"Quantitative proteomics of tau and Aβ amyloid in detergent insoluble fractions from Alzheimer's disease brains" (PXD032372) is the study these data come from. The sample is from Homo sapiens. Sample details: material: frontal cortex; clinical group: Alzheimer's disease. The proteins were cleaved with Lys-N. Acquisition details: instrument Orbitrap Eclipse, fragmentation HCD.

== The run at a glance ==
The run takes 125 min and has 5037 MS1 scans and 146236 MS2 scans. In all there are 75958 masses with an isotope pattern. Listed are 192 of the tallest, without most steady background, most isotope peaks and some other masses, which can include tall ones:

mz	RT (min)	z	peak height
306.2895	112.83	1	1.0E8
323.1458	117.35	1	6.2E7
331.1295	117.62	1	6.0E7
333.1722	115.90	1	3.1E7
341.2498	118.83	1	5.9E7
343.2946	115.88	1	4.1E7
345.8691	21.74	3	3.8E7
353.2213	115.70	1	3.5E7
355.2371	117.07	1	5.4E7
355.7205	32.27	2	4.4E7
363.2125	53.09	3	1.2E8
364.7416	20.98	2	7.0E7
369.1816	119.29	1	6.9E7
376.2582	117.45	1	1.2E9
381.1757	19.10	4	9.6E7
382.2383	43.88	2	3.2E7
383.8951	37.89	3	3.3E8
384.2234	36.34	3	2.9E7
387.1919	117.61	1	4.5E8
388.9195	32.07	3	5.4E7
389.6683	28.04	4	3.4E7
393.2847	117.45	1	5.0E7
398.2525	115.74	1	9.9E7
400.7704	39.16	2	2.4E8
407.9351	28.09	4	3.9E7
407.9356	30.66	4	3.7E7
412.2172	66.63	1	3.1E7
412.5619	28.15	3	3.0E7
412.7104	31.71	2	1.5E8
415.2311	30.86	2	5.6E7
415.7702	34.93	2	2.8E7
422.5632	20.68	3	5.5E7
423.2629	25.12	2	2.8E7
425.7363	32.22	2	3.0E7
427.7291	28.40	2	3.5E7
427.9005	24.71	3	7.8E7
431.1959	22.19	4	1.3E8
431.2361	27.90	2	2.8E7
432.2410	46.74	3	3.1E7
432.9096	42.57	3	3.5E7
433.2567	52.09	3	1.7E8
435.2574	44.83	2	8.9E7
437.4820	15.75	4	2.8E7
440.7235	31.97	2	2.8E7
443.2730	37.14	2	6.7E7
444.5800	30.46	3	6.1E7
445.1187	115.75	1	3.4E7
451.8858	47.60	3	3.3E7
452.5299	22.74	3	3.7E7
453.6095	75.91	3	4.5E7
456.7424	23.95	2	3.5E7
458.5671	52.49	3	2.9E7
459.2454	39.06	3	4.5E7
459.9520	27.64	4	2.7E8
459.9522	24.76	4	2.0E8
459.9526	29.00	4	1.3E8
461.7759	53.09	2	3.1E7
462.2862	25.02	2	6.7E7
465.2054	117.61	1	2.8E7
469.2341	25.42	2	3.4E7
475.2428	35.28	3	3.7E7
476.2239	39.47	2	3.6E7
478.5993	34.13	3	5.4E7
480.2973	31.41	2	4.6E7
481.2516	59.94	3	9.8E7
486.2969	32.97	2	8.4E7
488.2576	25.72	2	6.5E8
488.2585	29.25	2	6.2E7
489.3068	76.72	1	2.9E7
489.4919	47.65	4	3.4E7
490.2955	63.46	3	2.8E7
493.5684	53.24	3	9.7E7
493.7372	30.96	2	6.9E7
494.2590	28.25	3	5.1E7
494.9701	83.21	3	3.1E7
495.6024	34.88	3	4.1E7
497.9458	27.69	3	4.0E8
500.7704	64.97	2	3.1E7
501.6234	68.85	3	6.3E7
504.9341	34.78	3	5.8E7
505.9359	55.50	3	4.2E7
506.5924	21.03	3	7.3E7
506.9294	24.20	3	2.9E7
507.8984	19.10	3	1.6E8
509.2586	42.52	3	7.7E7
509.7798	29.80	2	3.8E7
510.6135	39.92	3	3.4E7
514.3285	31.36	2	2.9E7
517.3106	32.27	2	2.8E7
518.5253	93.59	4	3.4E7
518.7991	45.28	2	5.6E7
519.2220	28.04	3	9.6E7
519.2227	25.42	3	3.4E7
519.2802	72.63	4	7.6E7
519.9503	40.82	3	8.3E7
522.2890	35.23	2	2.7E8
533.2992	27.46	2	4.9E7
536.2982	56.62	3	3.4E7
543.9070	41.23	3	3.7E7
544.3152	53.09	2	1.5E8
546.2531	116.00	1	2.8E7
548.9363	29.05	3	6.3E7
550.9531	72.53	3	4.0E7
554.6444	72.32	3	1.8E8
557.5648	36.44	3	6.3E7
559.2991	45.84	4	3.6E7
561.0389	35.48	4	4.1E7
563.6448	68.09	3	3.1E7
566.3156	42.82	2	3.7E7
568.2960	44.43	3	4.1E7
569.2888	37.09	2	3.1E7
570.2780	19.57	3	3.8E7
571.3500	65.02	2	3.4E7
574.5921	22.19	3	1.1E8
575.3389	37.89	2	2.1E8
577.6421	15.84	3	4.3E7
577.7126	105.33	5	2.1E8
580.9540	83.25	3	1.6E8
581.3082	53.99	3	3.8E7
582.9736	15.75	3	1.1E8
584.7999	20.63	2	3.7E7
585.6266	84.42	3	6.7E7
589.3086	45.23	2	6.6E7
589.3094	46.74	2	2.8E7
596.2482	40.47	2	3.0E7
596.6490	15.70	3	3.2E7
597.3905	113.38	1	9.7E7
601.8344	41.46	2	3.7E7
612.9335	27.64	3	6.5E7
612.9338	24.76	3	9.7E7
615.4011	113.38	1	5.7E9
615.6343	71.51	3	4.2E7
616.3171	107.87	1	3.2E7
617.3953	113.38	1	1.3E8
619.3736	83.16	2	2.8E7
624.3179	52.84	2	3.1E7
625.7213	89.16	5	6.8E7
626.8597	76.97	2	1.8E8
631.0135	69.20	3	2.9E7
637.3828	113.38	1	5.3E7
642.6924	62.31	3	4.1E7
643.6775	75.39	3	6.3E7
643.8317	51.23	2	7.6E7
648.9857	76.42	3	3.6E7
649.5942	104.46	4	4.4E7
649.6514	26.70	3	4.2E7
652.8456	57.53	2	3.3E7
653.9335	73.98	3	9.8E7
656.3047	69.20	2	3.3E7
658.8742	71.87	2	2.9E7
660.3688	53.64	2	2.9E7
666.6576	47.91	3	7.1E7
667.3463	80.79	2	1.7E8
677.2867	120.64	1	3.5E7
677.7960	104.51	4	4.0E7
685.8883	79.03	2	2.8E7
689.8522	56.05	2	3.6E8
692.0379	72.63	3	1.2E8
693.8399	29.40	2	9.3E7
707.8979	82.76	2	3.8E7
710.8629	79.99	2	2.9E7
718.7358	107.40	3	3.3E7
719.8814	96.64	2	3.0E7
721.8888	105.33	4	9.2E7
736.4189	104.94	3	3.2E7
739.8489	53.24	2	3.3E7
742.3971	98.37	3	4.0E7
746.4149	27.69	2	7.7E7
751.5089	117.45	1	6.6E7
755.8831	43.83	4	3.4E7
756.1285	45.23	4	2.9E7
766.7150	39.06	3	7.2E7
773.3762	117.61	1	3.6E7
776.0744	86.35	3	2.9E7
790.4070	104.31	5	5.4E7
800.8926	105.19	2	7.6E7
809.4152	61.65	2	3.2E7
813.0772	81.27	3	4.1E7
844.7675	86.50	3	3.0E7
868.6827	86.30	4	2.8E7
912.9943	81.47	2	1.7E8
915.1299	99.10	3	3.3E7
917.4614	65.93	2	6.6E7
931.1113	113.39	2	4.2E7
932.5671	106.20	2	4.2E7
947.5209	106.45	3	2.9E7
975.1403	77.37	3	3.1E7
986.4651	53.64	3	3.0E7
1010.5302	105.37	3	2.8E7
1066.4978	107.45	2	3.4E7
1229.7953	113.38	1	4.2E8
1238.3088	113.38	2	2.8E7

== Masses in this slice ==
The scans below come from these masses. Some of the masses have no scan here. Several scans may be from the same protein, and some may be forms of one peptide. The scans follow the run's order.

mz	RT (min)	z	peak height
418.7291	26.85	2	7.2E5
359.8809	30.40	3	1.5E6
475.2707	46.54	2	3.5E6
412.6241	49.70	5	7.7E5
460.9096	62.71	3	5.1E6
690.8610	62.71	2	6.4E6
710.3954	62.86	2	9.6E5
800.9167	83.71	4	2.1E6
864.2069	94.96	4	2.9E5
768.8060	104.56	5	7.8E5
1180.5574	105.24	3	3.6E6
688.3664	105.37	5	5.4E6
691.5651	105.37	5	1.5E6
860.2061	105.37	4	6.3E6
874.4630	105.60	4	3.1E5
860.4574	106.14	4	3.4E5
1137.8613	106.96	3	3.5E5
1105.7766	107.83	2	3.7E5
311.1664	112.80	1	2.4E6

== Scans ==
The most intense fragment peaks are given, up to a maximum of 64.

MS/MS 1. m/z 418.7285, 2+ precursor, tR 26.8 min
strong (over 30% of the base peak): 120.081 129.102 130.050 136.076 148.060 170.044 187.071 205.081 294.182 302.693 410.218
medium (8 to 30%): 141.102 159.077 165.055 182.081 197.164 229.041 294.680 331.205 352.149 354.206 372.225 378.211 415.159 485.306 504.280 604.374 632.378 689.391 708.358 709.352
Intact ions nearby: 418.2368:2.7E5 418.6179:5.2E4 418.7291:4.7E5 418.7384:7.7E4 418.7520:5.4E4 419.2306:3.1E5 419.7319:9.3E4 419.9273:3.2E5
Fragment matches: 148.060 is y1 +E | 205.081 is y2 +G | 352.149 is y3 +F | 708.358 is y6 +KDL | 372.225 is b3 +KKD | 485.306 is b4 +L | 632.378 is b5 +F | 689.391 is b6 +G | 130.050 is y1-18 | 187.071 is y2-18 | 410.218 is prec-17^2 | 504.280 is internal KDLF | 120.081 is imm(F)
Top hit: KKDLFGE
How sure: 0.99

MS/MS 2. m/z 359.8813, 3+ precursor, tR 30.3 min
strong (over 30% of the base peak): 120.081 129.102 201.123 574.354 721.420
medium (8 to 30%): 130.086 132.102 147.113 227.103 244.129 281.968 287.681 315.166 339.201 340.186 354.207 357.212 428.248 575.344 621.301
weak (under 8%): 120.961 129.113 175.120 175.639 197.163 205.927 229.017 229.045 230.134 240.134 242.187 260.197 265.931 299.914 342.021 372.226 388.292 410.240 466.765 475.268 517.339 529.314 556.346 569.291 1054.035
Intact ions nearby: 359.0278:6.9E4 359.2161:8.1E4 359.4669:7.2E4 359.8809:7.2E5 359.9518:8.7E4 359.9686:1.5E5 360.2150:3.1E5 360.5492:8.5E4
Fragment matches: 147.113 is y1 +K | 260.197 is y2 +I | 388.292 is y3 +K | 517.339 is y4 +E | 574.354 is y5 +G | 287.681 is y5^2 | 721.420 is y6 +F | 475.268 is y8^2 +DL | 244.129 is b2 +KD | 357.212 is b3 +L | 129.102 is y1-18 | 130.086 is y1-17 | 242.187 is y2-18 | 556.346 is y5-18 | 227.103 is b2-17 | 339.201 is b3-18 | 340.186 is b3-17 | 354.207 is prec-17^3 | 315.166 is internal GEK | 428.248 is internal GEKI | 120.081 is imm(F)
Top hit: KDLFGEKIK
How sure: 0.99

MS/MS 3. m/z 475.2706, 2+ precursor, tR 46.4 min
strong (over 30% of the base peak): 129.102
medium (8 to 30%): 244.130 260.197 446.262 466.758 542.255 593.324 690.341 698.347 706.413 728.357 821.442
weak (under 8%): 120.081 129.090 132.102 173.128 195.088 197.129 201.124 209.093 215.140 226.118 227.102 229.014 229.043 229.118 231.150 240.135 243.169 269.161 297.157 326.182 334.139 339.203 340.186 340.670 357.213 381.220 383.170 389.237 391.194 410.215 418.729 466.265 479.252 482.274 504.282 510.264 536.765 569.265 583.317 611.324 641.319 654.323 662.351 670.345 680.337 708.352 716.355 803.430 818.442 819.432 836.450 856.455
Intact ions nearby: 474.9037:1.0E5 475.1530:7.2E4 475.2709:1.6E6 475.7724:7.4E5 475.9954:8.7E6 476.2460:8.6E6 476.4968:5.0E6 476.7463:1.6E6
Relative to scan 2, this peptide measures about 128.10 Da lighter. Recurring here: that scan's b2 and b3. Shifted by that mass: scan 2's y2 to 132.102 (y1 here), y3 to 260.197 (y2 here), y4 to 389.237 (y3 here), y5 to 446.262 (y4 here), y6 to 593.324 (y5 here).
Fragment matches: 132.102 is y1 +I | 260.197 is y2 +K | 389.237 is y3 +E | 446.262 is y4 +G | 593.324 is y5 +F | 706.413 is y6 +L | 821.442 is y7 +D | 244.130 is b2 +KD | 357.213 is b3 +L | 504.282 is b4 +F | 690.341 is b6 +GE | 818.442 is b7 +K | 243.169 is y2-17 | 803.430 is y7-18 | 226.118 is b2-18 | 227.102 is b2-17 | 339.203 is b3-18 | 340.186 is b3-17 | 662.351 is a6 | 466.265 is prec-18^2 | 466.758 is prec-17^2 | 334.139 is internal FGE | 120.081 is imm(F)
Top hit: KDLFGEKI
How sure: 0.99

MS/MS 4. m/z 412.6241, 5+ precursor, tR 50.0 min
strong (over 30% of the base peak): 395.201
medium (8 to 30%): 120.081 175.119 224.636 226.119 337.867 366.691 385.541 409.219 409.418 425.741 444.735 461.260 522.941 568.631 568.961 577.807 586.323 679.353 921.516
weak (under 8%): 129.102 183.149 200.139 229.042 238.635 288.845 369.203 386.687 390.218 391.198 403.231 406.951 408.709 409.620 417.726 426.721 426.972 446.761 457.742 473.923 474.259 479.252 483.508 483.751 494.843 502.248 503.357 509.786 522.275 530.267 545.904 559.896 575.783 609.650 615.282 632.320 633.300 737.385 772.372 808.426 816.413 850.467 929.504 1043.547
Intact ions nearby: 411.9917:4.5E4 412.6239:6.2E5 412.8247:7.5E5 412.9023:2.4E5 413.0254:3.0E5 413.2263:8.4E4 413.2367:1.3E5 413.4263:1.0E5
Fragment matches: 175.119 is y1 +R | 391.198 is y3 +SE | 366.691 is y6^2 +GQR | 395.201 is y7^2 +G | 444.735 is y8^2 +V | 502.248 is y9^2 +D | 575.783 is y10^2 +F | 632.320 is y11^2 +L | 473.923 is y12^3 +R | 522.941 is y13^3 +F | 568.631 is y14^3 +H | 586.323 is b9^2 | 530.267 is y4-17 | 772.372 is y7-17 | 386.687 is y7-17^2 | 226.119 is b2-17 | 238.635 is b4-17^2 | 390.218 is b6-17^2 | 446.761 is b7-17^2 | 577.807 is b9-17^2 | 409.219 is prec-17^5 | 120.081 is imm(F) | 409.418 is prec-17^5+i | 409.620 is prec-17^5+2i | 474.259 is y12^3+i | 568.961 is y14^3+i
Top hit: KNLHFRLFDVGGQRSER
How sure: 0.99

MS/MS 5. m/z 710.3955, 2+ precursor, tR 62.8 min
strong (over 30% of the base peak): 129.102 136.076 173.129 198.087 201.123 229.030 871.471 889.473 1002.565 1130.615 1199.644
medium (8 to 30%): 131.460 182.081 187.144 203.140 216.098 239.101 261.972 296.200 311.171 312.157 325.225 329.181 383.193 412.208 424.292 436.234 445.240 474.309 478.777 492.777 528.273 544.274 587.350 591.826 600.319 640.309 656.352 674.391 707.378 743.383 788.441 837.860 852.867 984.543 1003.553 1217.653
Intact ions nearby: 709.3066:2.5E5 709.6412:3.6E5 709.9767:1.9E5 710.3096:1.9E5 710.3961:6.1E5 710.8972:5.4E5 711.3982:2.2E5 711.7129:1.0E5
Fragment matches: 203.140 is y2 +LA | 325.225 is b3 +KPV | 424.292 is b4 +V | 587.350 is b5 +Y | 674.391 is b6 +S | 788.441 is b7 +N | 889.473 is b8 +T | 445.240 is b8^2 | 1002.565 is b9 +I | 1130.615 is b10 +Q | 1217.653 is b11 +S | 329.181 is b6-17^2 | 871.471 is b8-18 | 436.234 is b8-18^2 | 984.543 is b9-18 | 492.777 is b9-18^2 | 1199.644 is b11-18 | 600.319 is b11-18^2 | 173.129 is internal SL-28 | 198.087 is internal NT-18 | 201.123 is internal SL | 216.098 is internal NT | 296.200 is internal PVV | 136.076 is imm(Y)
Top hit: KPVVYSNTIQSLA
How sure: 0.99

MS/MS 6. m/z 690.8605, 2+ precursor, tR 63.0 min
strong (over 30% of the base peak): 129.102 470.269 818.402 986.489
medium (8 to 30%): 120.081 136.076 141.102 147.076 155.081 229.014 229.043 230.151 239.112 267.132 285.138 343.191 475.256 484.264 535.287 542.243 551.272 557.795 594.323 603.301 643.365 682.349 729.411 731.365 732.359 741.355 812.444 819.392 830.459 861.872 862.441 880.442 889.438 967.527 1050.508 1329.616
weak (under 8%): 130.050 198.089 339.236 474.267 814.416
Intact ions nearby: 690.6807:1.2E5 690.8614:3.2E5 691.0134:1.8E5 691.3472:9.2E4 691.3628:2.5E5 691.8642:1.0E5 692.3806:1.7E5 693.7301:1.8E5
Fragment matches: 267.132 is y2 +TF | 551.272 is y4 +HF | 1050.508 is y9 | 230.151 is b2 +KT | 729.411 is b7 | 830.459 is b8 +T | 967.527 is b9 +H | 484.264 is b9^2 | 557.795 is b10^2 +F | 812.444 is b8-18 | 475.256 is b9-18^2 | 682.349 is prec-17^2 | 120.081 is imm(F)
Top hit: KTTGIVETHFTF
How sure: 0.99

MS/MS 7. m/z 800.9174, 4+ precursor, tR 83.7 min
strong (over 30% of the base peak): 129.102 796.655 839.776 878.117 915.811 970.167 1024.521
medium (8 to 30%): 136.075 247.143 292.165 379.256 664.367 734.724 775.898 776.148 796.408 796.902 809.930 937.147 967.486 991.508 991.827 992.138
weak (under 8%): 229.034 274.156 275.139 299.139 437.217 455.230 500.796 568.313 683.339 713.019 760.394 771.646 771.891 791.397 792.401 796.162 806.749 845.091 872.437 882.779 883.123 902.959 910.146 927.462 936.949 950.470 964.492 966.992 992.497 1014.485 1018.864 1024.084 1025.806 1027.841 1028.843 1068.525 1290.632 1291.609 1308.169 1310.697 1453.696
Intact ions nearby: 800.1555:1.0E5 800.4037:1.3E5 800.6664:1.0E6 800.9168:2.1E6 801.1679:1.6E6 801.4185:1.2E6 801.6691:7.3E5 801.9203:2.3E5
Fragment matches: 379.256 is y6^2 | 500.796 is y8^2 +QD | 664.367 is y11^2 +PTE | 809.930 is y13^2 +YQ | 902.959 is y15^2 +AD | 966.992 is y17^2 +GA | 734.724 is y19^3 +RI | 839.776 is y22^3 +SLD | 878.117 is y23^3 +D | 915.811 is y24^3 +L | 970.167 is y25^3 +Y | 1024.521 is y26^3 +Y | 292.165 is b2 +KY | 455.230 is b3 +Y | 568.313 is b4 +L | 683.339 is b5 +D | 791.397 is b14^2 | 936.949 is b16^2 +YQ | 1310.697 is y11-17 | 1308.169 is y23-17^2 | 274.156 is b2-18 | 275.139 is b2-17 | 437.217 is b3-18 | 796.162 is prec-18^4 | 796.408 is prec-17^4 | 136.075 is imm(Y) | 796.655 is prec-17^4+i | 796.902 is prec-17^4+2i | 967.486 is y17^2+i
Top hit: KYYLDSLDRIGAADYQPTEQDILRTRV picked at isotope +1
How sure: 0.90

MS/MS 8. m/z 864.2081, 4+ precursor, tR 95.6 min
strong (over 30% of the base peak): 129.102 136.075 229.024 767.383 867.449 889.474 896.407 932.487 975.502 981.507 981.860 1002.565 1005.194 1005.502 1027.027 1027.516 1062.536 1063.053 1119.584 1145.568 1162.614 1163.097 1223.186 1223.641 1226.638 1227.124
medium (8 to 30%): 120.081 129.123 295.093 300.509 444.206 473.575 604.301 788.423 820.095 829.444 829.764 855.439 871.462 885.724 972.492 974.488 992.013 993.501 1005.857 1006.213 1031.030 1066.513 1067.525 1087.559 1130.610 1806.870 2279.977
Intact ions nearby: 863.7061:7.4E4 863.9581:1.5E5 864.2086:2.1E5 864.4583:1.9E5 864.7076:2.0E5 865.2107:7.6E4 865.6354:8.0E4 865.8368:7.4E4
Relative to scan 5, this peptide measures about 2034.03 Da heavier. Shared peaks include scan 5's b7, b8, b9 and b10.
Fragment matches: 604.301 is y5 | 767.383 is y6 +Y | 896.407 is y7 +E | 1066.513 is y9 +GI | 1027.027 is y18^2 | 1062.536 is y19^2 +A | 1162.614 is y21^2 +SL | 1226.638 is y22^2 +Q | 788.423 is b7 | 889.474 is b8 +T | 1002.565 is b9 +I | 1130.610 is b10 +Q | 1223.186 is b23^2 | 871.462 is b8-18 | 136.075 is imm(Y) | 1067.525 is y9+i
Top hit: KPVVYSNTIQSLAAIVRAM(ox)DTLGIEYGDKER
How sure: 0.90

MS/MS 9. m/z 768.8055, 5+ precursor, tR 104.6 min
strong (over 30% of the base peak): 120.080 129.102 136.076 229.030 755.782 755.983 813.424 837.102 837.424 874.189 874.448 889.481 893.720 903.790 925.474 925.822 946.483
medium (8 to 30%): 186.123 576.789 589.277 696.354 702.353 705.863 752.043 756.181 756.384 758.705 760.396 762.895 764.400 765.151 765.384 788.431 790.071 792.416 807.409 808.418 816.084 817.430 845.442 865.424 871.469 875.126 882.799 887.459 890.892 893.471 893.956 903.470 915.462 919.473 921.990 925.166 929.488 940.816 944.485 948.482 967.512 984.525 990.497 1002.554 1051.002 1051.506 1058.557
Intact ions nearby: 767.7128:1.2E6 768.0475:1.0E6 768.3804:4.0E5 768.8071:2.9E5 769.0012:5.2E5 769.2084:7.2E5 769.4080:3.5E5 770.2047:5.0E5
Fragment matches: 576.789 is y10^2 | 752.043 is y20^3 | 813.424 is y22^3 +AI | 837.102 is y23^3 +A | 903.790 is y25^3 +SL | 946.483 is y26^3 +Q | 788.431 is b7 | 889.481 is b8 +T | 1002.554 is b9 +I | 915.462 is y8-17 | 871.469 is b8-18 | 136.076 is imm(Y)
Top hit: KPVVYSNTIQSLAAIVRAM(ox)DTLGIEYGDKERKADA picked at isotope +1
How sure: 0.60

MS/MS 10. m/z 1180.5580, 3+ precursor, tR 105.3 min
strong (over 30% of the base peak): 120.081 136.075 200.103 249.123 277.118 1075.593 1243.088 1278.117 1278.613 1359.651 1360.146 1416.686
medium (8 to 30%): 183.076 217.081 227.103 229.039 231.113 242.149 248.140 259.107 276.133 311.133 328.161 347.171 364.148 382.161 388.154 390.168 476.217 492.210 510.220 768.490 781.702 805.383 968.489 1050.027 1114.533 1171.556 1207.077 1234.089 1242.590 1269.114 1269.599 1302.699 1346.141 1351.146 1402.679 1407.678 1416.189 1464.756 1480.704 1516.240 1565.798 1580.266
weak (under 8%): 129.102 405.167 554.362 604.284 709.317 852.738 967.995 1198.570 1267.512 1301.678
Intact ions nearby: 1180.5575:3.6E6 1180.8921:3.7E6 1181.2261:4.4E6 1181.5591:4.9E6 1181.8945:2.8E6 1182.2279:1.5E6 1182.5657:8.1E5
Fragment matches: 382.161 is y3 +FES | 510.220 is y4 +Q | 709.317 is y6 +QA | 1198.570 is y11 | 129.102 is b2^2 +KK | 554.362 is b5 +SPL | 768.490 is b7 +TI | 1075.593 is b9 +C(cam)F | 1301.678 is b11 +PE | 1464.756 is b12 +Y | 1565.798 is b13 +T | 967.995 is b17^2 | 1171.556 is b20^2 +YED | 1207.077 is b21^2 +A | 1242.590 is b22^2 +A | 1278.117 is b23^2 +A | 1359.651 is b24^2 +Y | 1416.189 is b25^2 +I | 217.081 is y2-18 | 364.148 is y3-18 | 492.210 is y4-18 | 805.383 is y7-17 | 1234.089 is b22-17^2 | 1269.114 is b23-18^2 | 1269.599 is b23-17^2 | 1351.146 is b24-17^2 | 1407.678 is b25-17^2 | 200.103 is internal QA | 227.103 is internal PE | 242.149 is internal IQ | 248.140 is internal QF-28 | 249.123 is internal FE-28 | 259.107 is internal FE-18 | 276.133 is internal QF | 277.118 is internal FE | 328.161 is internal QAQ | 347.171 is internal AQF | 390.168 is internal PEY | 476.217 is internal PNTY | 120.081 is imm(F) | 136.075 is imm(Y) | 968.489 is b17^2+i | 1243.088 is b22^2+i | 1278.613 is b23^2+i | 1360.146 is b24^2+i | 1416.686 is b25^2+i
Top hit: KKSPLTIC(cam)FPEYTGPNTYEDAAAYIQAQFES
How sure: 0.99

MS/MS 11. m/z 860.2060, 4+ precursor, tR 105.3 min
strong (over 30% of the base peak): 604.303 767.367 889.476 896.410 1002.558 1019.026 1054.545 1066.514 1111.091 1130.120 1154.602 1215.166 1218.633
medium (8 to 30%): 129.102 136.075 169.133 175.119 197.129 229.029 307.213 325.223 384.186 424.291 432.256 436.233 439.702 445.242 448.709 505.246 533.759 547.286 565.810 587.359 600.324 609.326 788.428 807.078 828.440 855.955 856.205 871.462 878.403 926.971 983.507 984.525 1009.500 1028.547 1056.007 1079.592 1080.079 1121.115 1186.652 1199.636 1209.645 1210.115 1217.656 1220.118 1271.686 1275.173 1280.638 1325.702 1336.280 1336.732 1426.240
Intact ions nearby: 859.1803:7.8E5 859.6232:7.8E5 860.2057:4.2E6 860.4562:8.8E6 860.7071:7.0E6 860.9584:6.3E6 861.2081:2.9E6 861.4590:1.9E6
Compared with scan 8, this peptide measures about 16.01 Da lighter. Shared peaks include scan 8's b7, b8, b9, y5, y6, y7 and y9. Moved by the same mass, divided by the ion's charge: scan 8's b23^2 to 1215.166, y18^2 to 1019.026, y19^2 to 1054.545, y21^2 to 1154.602, y22^2 to 1218.633.
Fragment matches: 175.119 is y1 +R | 432.256 is y3 +KE | 547.286 is y4 +D | 604.303 is y5 +G | 767.367 is y6 +Y | 384.186 is y6^2 | 896.410 is y7 +E | 448.709 is y7^2 | 1009.500 is y8 +I | 505.246 is y8^2 | 1066.514 is y9 +G | 533.759 is y9^2 | 1280.638 is y11 +TL | 926.971 is y16^2 | 983.507 is y17^2 +I | 1019.026 is y18^2 +A | 1054.545 is y19^2 +A | 1111.091 is y20^2 +L | 1154.602 is y21^2 +S | 1218.633 is y22^2 +Q | 1275.173 is y23^2 +I | 1325.702 is y24^2 +T | 1426.240 is y26^2 +SN | 325.223 is b3 +KPV | 424.291 is b4 +V | 587.359 is b5 +Y | 788.428 is b7 +SN | 889.476 is b8 +T | 445.242 is b8^2 | 1002.558 is b9 +I | 565.810 is b10^2 +Q | 1217.656 is b11 +S | 609.326 is b11^2 | 1079.592 is b20^2 | 1130.120 is b21^2 +T | 1186.652 is b22^2 +L | 1215.166 is b23^2 +G | 1271.686 is b24^2 +I | 878.403 is y7-18 | 439.702 is y7-18^2 | 1209.645 is y22-18^2 | 1210.115 is y22-17^2 | 307.213 is b3-18 | 871.462 is b8-18 | 436.233 is b8-18^2 | 1199.636 is b11-18 | 600.324 is b11-18^2 | 1121.115 is b21-18^2 | 855.955 is prec-17^4 | 169.133 is internal PV-28 | 197.129 is internal PV | 136.075 is imm(Y) | 856.205 is prec-17^4+i
Top hit: KPVVYSNTIQSLAAIVRAMDTLGIEYGDKER
How sure: 0.99

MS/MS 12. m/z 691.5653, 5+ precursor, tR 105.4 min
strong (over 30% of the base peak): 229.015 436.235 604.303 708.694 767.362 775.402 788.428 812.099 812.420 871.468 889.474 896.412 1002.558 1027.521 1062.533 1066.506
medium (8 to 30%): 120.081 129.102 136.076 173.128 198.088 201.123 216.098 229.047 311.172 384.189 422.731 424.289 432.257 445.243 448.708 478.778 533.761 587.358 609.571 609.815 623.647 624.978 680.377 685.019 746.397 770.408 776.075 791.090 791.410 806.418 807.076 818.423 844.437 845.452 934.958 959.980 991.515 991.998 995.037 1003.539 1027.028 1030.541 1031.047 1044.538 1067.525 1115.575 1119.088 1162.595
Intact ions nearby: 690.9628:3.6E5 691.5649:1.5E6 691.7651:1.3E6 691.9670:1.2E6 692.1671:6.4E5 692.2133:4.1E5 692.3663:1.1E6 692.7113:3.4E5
Same neutral mass as scan 8, in a different charge state, but 10 min later. Recurring here: scan 8's b8, b9, y5, y7, y9, y18^2, y19^2 and y21^2.
Fragment matches: 432.257 is y3 +KER | 604.303 is y5 +GD | 767.362 is y6 +Y | 384.189 is y6^2 | 896.412 is y7 +E | 448.708 is y7^2 | 1066.506 is y9 +GI | 533.761 is y9^2 | 934.958 is y16^2 | 623.647 is y16^3 | 991.515 is y17^2 +I | 1027.028 is y18^2 +A | 685.019 is y18^3 | 1062.533 is y19^2 +A | 708.694 is y19^3 | 1119.088 is y20^2 +L | 746.397 is y20^3 | 1162.595 is y21^2 +S | 775.402 is y21^3 | 424.289 is b4 | 587.358 is b5 +Y | 788.428 is b7 +SN | 889.474 is b8 +T | 445.243 is b8^2 | 1002.558 is b9 +I | 1030.541 is y19-64^2 | 770.408 is b7-18 | 871.468 is b8-18 | 436.235 is b8-18^2 | 173.128 is internal SL-28 | 198.088 is internal NT-18 | 201.123 is internal SL | 216.098 is internal NT | 136.076 is imm(Y) | 1027.521 is y18^2+i | 1031.047 is y19-64^2+i
Top hit: KPVVYSNTIQSLAAIVRAM(ox)DTLGIEYGDKER
How sure: 0.99

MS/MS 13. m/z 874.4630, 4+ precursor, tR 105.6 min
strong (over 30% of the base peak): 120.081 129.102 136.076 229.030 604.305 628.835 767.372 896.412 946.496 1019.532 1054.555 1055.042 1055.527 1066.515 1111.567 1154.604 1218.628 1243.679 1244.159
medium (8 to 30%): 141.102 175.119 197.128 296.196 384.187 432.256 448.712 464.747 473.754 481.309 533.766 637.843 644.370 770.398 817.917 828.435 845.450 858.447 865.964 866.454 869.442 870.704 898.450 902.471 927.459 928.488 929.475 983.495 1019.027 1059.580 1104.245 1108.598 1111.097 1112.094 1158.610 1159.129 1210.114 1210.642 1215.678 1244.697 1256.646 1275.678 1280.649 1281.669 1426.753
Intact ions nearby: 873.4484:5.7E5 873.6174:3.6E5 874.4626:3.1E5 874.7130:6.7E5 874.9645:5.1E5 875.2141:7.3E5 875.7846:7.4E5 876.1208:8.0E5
Fragment matches: 175.119 is y1 +R | 432.256 is y3 +KE | 604.305 is y5 +GD | 767.372 is y6 +Y | 384.187 is y6^2 | 896.412 is y7 +E | 448.712 is y7^2 | 1066.515 is y9 +GI | 533.766 is y9^2 | 1280.649 is y11 +TL | 983.495 is y17^2 | 1019.027 is y18^2 +A | 1054.555 is y19^2 +A | 1111.097 is y20^2 +L | 1154.604 is y21^2 +S | 1218.628 is y22^2 +Q | 481.309 is b4 | 644.370 is b5 +Y | 845.450 is b7 +SN | 946.496 is b8 +T | 473.754 is b8^2 | 1059.580 is b9 +I | 637.843 is b11^2 +QS | 1158.610 is b21^2 | 1243.679 is b23^2 +LG | 1210.114 is y22-17^2 | 828.435 is b7-17 | 928.488 is b8-18 | 929.475 is b8-17 | 464.747 is b8-18^2 | 1256.646 is b11-18 | 628.835 is b11-18^2 | 197.128 is internal PV | 296.196 is internal PVV | 136.076 is imm(Y)
Top hit: (cam)-KPVVYSNTIQSLAAIVRAMDTLGIEYGDKER
How sure: 0.25
Competing matches: K(cam)PVVYSNTIQSLAAIVRAMDTLGIEYGDKER (0.05)
Localization is not certain.

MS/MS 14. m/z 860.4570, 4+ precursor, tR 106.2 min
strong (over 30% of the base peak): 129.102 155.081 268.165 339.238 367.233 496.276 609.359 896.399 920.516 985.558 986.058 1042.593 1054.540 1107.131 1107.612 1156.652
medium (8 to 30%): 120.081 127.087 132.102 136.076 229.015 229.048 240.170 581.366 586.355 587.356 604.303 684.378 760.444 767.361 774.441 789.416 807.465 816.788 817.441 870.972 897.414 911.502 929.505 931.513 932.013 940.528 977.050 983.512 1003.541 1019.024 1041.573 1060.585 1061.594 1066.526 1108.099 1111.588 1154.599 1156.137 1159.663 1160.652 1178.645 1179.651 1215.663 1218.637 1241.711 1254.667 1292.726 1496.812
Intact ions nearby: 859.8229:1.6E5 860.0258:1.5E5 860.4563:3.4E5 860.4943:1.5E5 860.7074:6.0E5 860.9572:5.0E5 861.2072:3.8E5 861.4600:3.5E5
Relative to scan 11, this peptide measures about 1.00 Da heavier. Recurring here: scan 11's y5, y6, y7, y9, y17^2, y18^2, y19^2 and y21^2. Moved by the same mass, divided by the ion's charge: that scan's b7 to 789.416, b9 to 1003.541, b11 to 1218.637, b23^2 to 1215.663.
Fragment matches: 604.303 is y5 | 767.361 is y6 +Y | 896.399 is y7 +E | 1066.526 is y9 +GI | 983.512 is y17^2 | 1019.024 is y18^2 +A | 1054.540 is y19^2 +A | 1154.599 is y21^2 +SL | 587.356 is b5 | 789.416 is b7 +SN(deam) | 1003.541 is b9 +TI | 1218.637 is b11 +QS | 1215.663 is b23^2 | 1178.645 is b22-17^2 | 136.076 is imm(Y)
Top hit: KPVVYSN(deam)TIQSLAAIVRAMDTLGIEYGDKER
How sure: 0.80
Competing matches: KPVVYSNTIQSLAAIVRAMDTLGIEYGDKER picked at isotope +1 (0.10)
A deamidated peptide is hard to tell from a heavier isotope of the unmodified one.

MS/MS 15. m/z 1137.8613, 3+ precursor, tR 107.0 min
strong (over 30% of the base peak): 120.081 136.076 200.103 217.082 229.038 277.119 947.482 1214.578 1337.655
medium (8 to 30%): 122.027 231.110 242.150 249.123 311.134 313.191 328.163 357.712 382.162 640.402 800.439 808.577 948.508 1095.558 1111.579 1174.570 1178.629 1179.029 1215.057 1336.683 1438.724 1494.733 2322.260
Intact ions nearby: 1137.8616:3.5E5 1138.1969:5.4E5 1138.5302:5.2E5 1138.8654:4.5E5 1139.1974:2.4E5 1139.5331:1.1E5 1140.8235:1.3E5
Relative to scan 10, the neutral mass is about 128.09 Da lighter. The peaks in common include scan 10's y3. Shifted by that mass: scan 10's b7 to 640.402 (b6 here), b12 to 1336.683 (b11 here).
Fragment matches: 382.162 is y3 +FES | 313.191 is b3 +KSP | 640.402 is b6 +LTI | 800.439 is b7 +C(cam) | 1336.683 is b11 | 1494.733 is b13 +TG | 217.082 is y2-18 | 328.163 is internal QAQ | 120.081 is imm(F) | 136.076 is imm(Y)
Top hit: KSPLTIC(cam)FPEYTGPNTYEDAAAYIQAQFES
How sure: 0.60

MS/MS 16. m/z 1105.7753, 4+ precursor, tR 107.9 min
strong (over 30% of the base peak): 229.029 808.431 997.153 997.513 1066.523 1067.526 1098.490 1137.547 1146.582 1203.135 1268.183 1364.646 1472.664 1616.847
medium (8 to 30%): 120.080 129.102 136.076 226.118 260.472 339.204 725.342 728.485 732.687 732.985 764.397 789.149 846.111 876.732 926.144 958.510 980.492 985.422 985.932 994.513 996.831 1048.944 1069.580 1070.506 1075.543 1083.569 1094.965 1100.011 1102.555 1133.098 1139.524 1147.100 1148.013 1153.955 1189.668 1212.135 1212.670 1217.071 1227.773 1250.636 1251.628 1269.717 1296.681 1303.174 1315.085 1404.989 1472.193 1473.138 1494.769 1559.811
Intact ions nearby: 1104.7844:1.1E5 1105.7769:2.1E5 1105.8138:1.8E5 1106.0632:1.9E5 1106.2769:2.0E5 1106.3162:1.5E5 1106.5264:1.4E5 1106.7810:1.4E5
Fragment matches: 725.342 is y6 | 1066.523 is y9 +NNL | 1137.547 is y10 +A | 1250.636 is y11 +I | 1048.944 is b17^2 | 1098.490 is b18^2 +V | 1148.013 is b19^2 +V | 876.732 is b22^3 +FDA | 980.492 is y18-18^2 | 120.080 is imm(F) | 136.076 is imm(Y) | 1067.526 is y9+i
Top hit: KEIYC(cam)HM(ox)TC(cam)ATDTNNIQVVFDAVTDIIIANNLRGC(cam)GLY picked at isotope +1
How sure: 0.60

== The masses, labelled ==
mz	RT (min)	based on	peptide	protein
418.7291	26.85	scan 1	KKDLFGE	GNAO1
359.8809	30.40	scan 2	KDLFGEKIK	GNAO1
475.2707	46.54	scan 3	KDLFGEKI	GNAO1
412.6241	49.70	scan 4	KNLHFRLFDVGGQRSER	GNAO1
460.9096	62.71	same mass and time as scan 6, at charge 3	KTTGIVETHFTF	GNAO1 (or a close relative)
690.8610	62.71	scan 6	KTTGIVETHFTF	GNAO1 (or a close relative)
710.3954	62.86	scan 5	KPVVYSNTIQSLA	GNAO1
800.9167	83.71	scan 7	KYYLDSLDRIGAADYQPTEQDILRTRV picked at isotope +1	GNAO1
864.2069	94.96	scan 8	KPVVYSNTIQSLAAIVRAM(ox)DTLGIEYGDKER	GNAO1
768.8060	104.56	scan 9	KPVVYSNTIQSLAAIVRAM(ox)DTLGIEYGDKERKADA picked at isotope +1 (uncertain)	GNAO1, if the peptide is right
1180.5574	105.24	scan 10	KKSPLTIC(cam)FPEYTGPNTYEDAAAYIQAQFES	GNAO1
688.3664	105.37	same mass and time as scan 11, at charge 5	KPVVYSNTIQSLAAIVRAMDTLGIEYGDKER	GNAO1
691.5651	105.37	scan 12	KPVVYSNTIQSLAAIVRAM(ox)DTLGIEYGDKER	GNAO1
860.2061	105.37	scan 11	KPVVYSNTIQSLAAIVRAMDTLGIEYGDKER	GNAO1
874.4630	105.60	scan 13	(cam)-KPVVYSNTIQSLAAIVRAMDTLGIEYGDKER (only a guess)	GNAO1, if the peptide is right
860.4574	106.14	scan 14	KPVVYSN(deam)TIQSLAAIVRAMDTLGIEYGDKER (uncertain)	GNAO1
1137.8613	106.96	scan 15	KSPLTIC(cam)FPEYTGPNTYEDAAAYIQAQFES (uncertain)	GNAO1, if the peptide is right
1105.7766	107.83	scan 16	KEIYC(cam)HM(ox)TC(cam)ATDTNNIQVVFDAVTDIIIANNLRGC(cam)GLY picked at isotope +1 (uncertain)	GNAO1, if the peptide is right
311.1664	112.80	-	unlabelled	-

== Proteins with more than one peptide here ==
- Scans 1, 2, 3, 4, 5, 6, 7, 8, 10, 11, 12 and 14: 9 peptides of Guanine nucleotide-binding protein G(o) subunit alpha (GNAO1, P09471). These scans cover residues 70-100, 154-209 and 271-310 of its 354 residues. 1 of the peptides could also come from a close relative. Scans 9, 13, 15 and 16 may belong here too.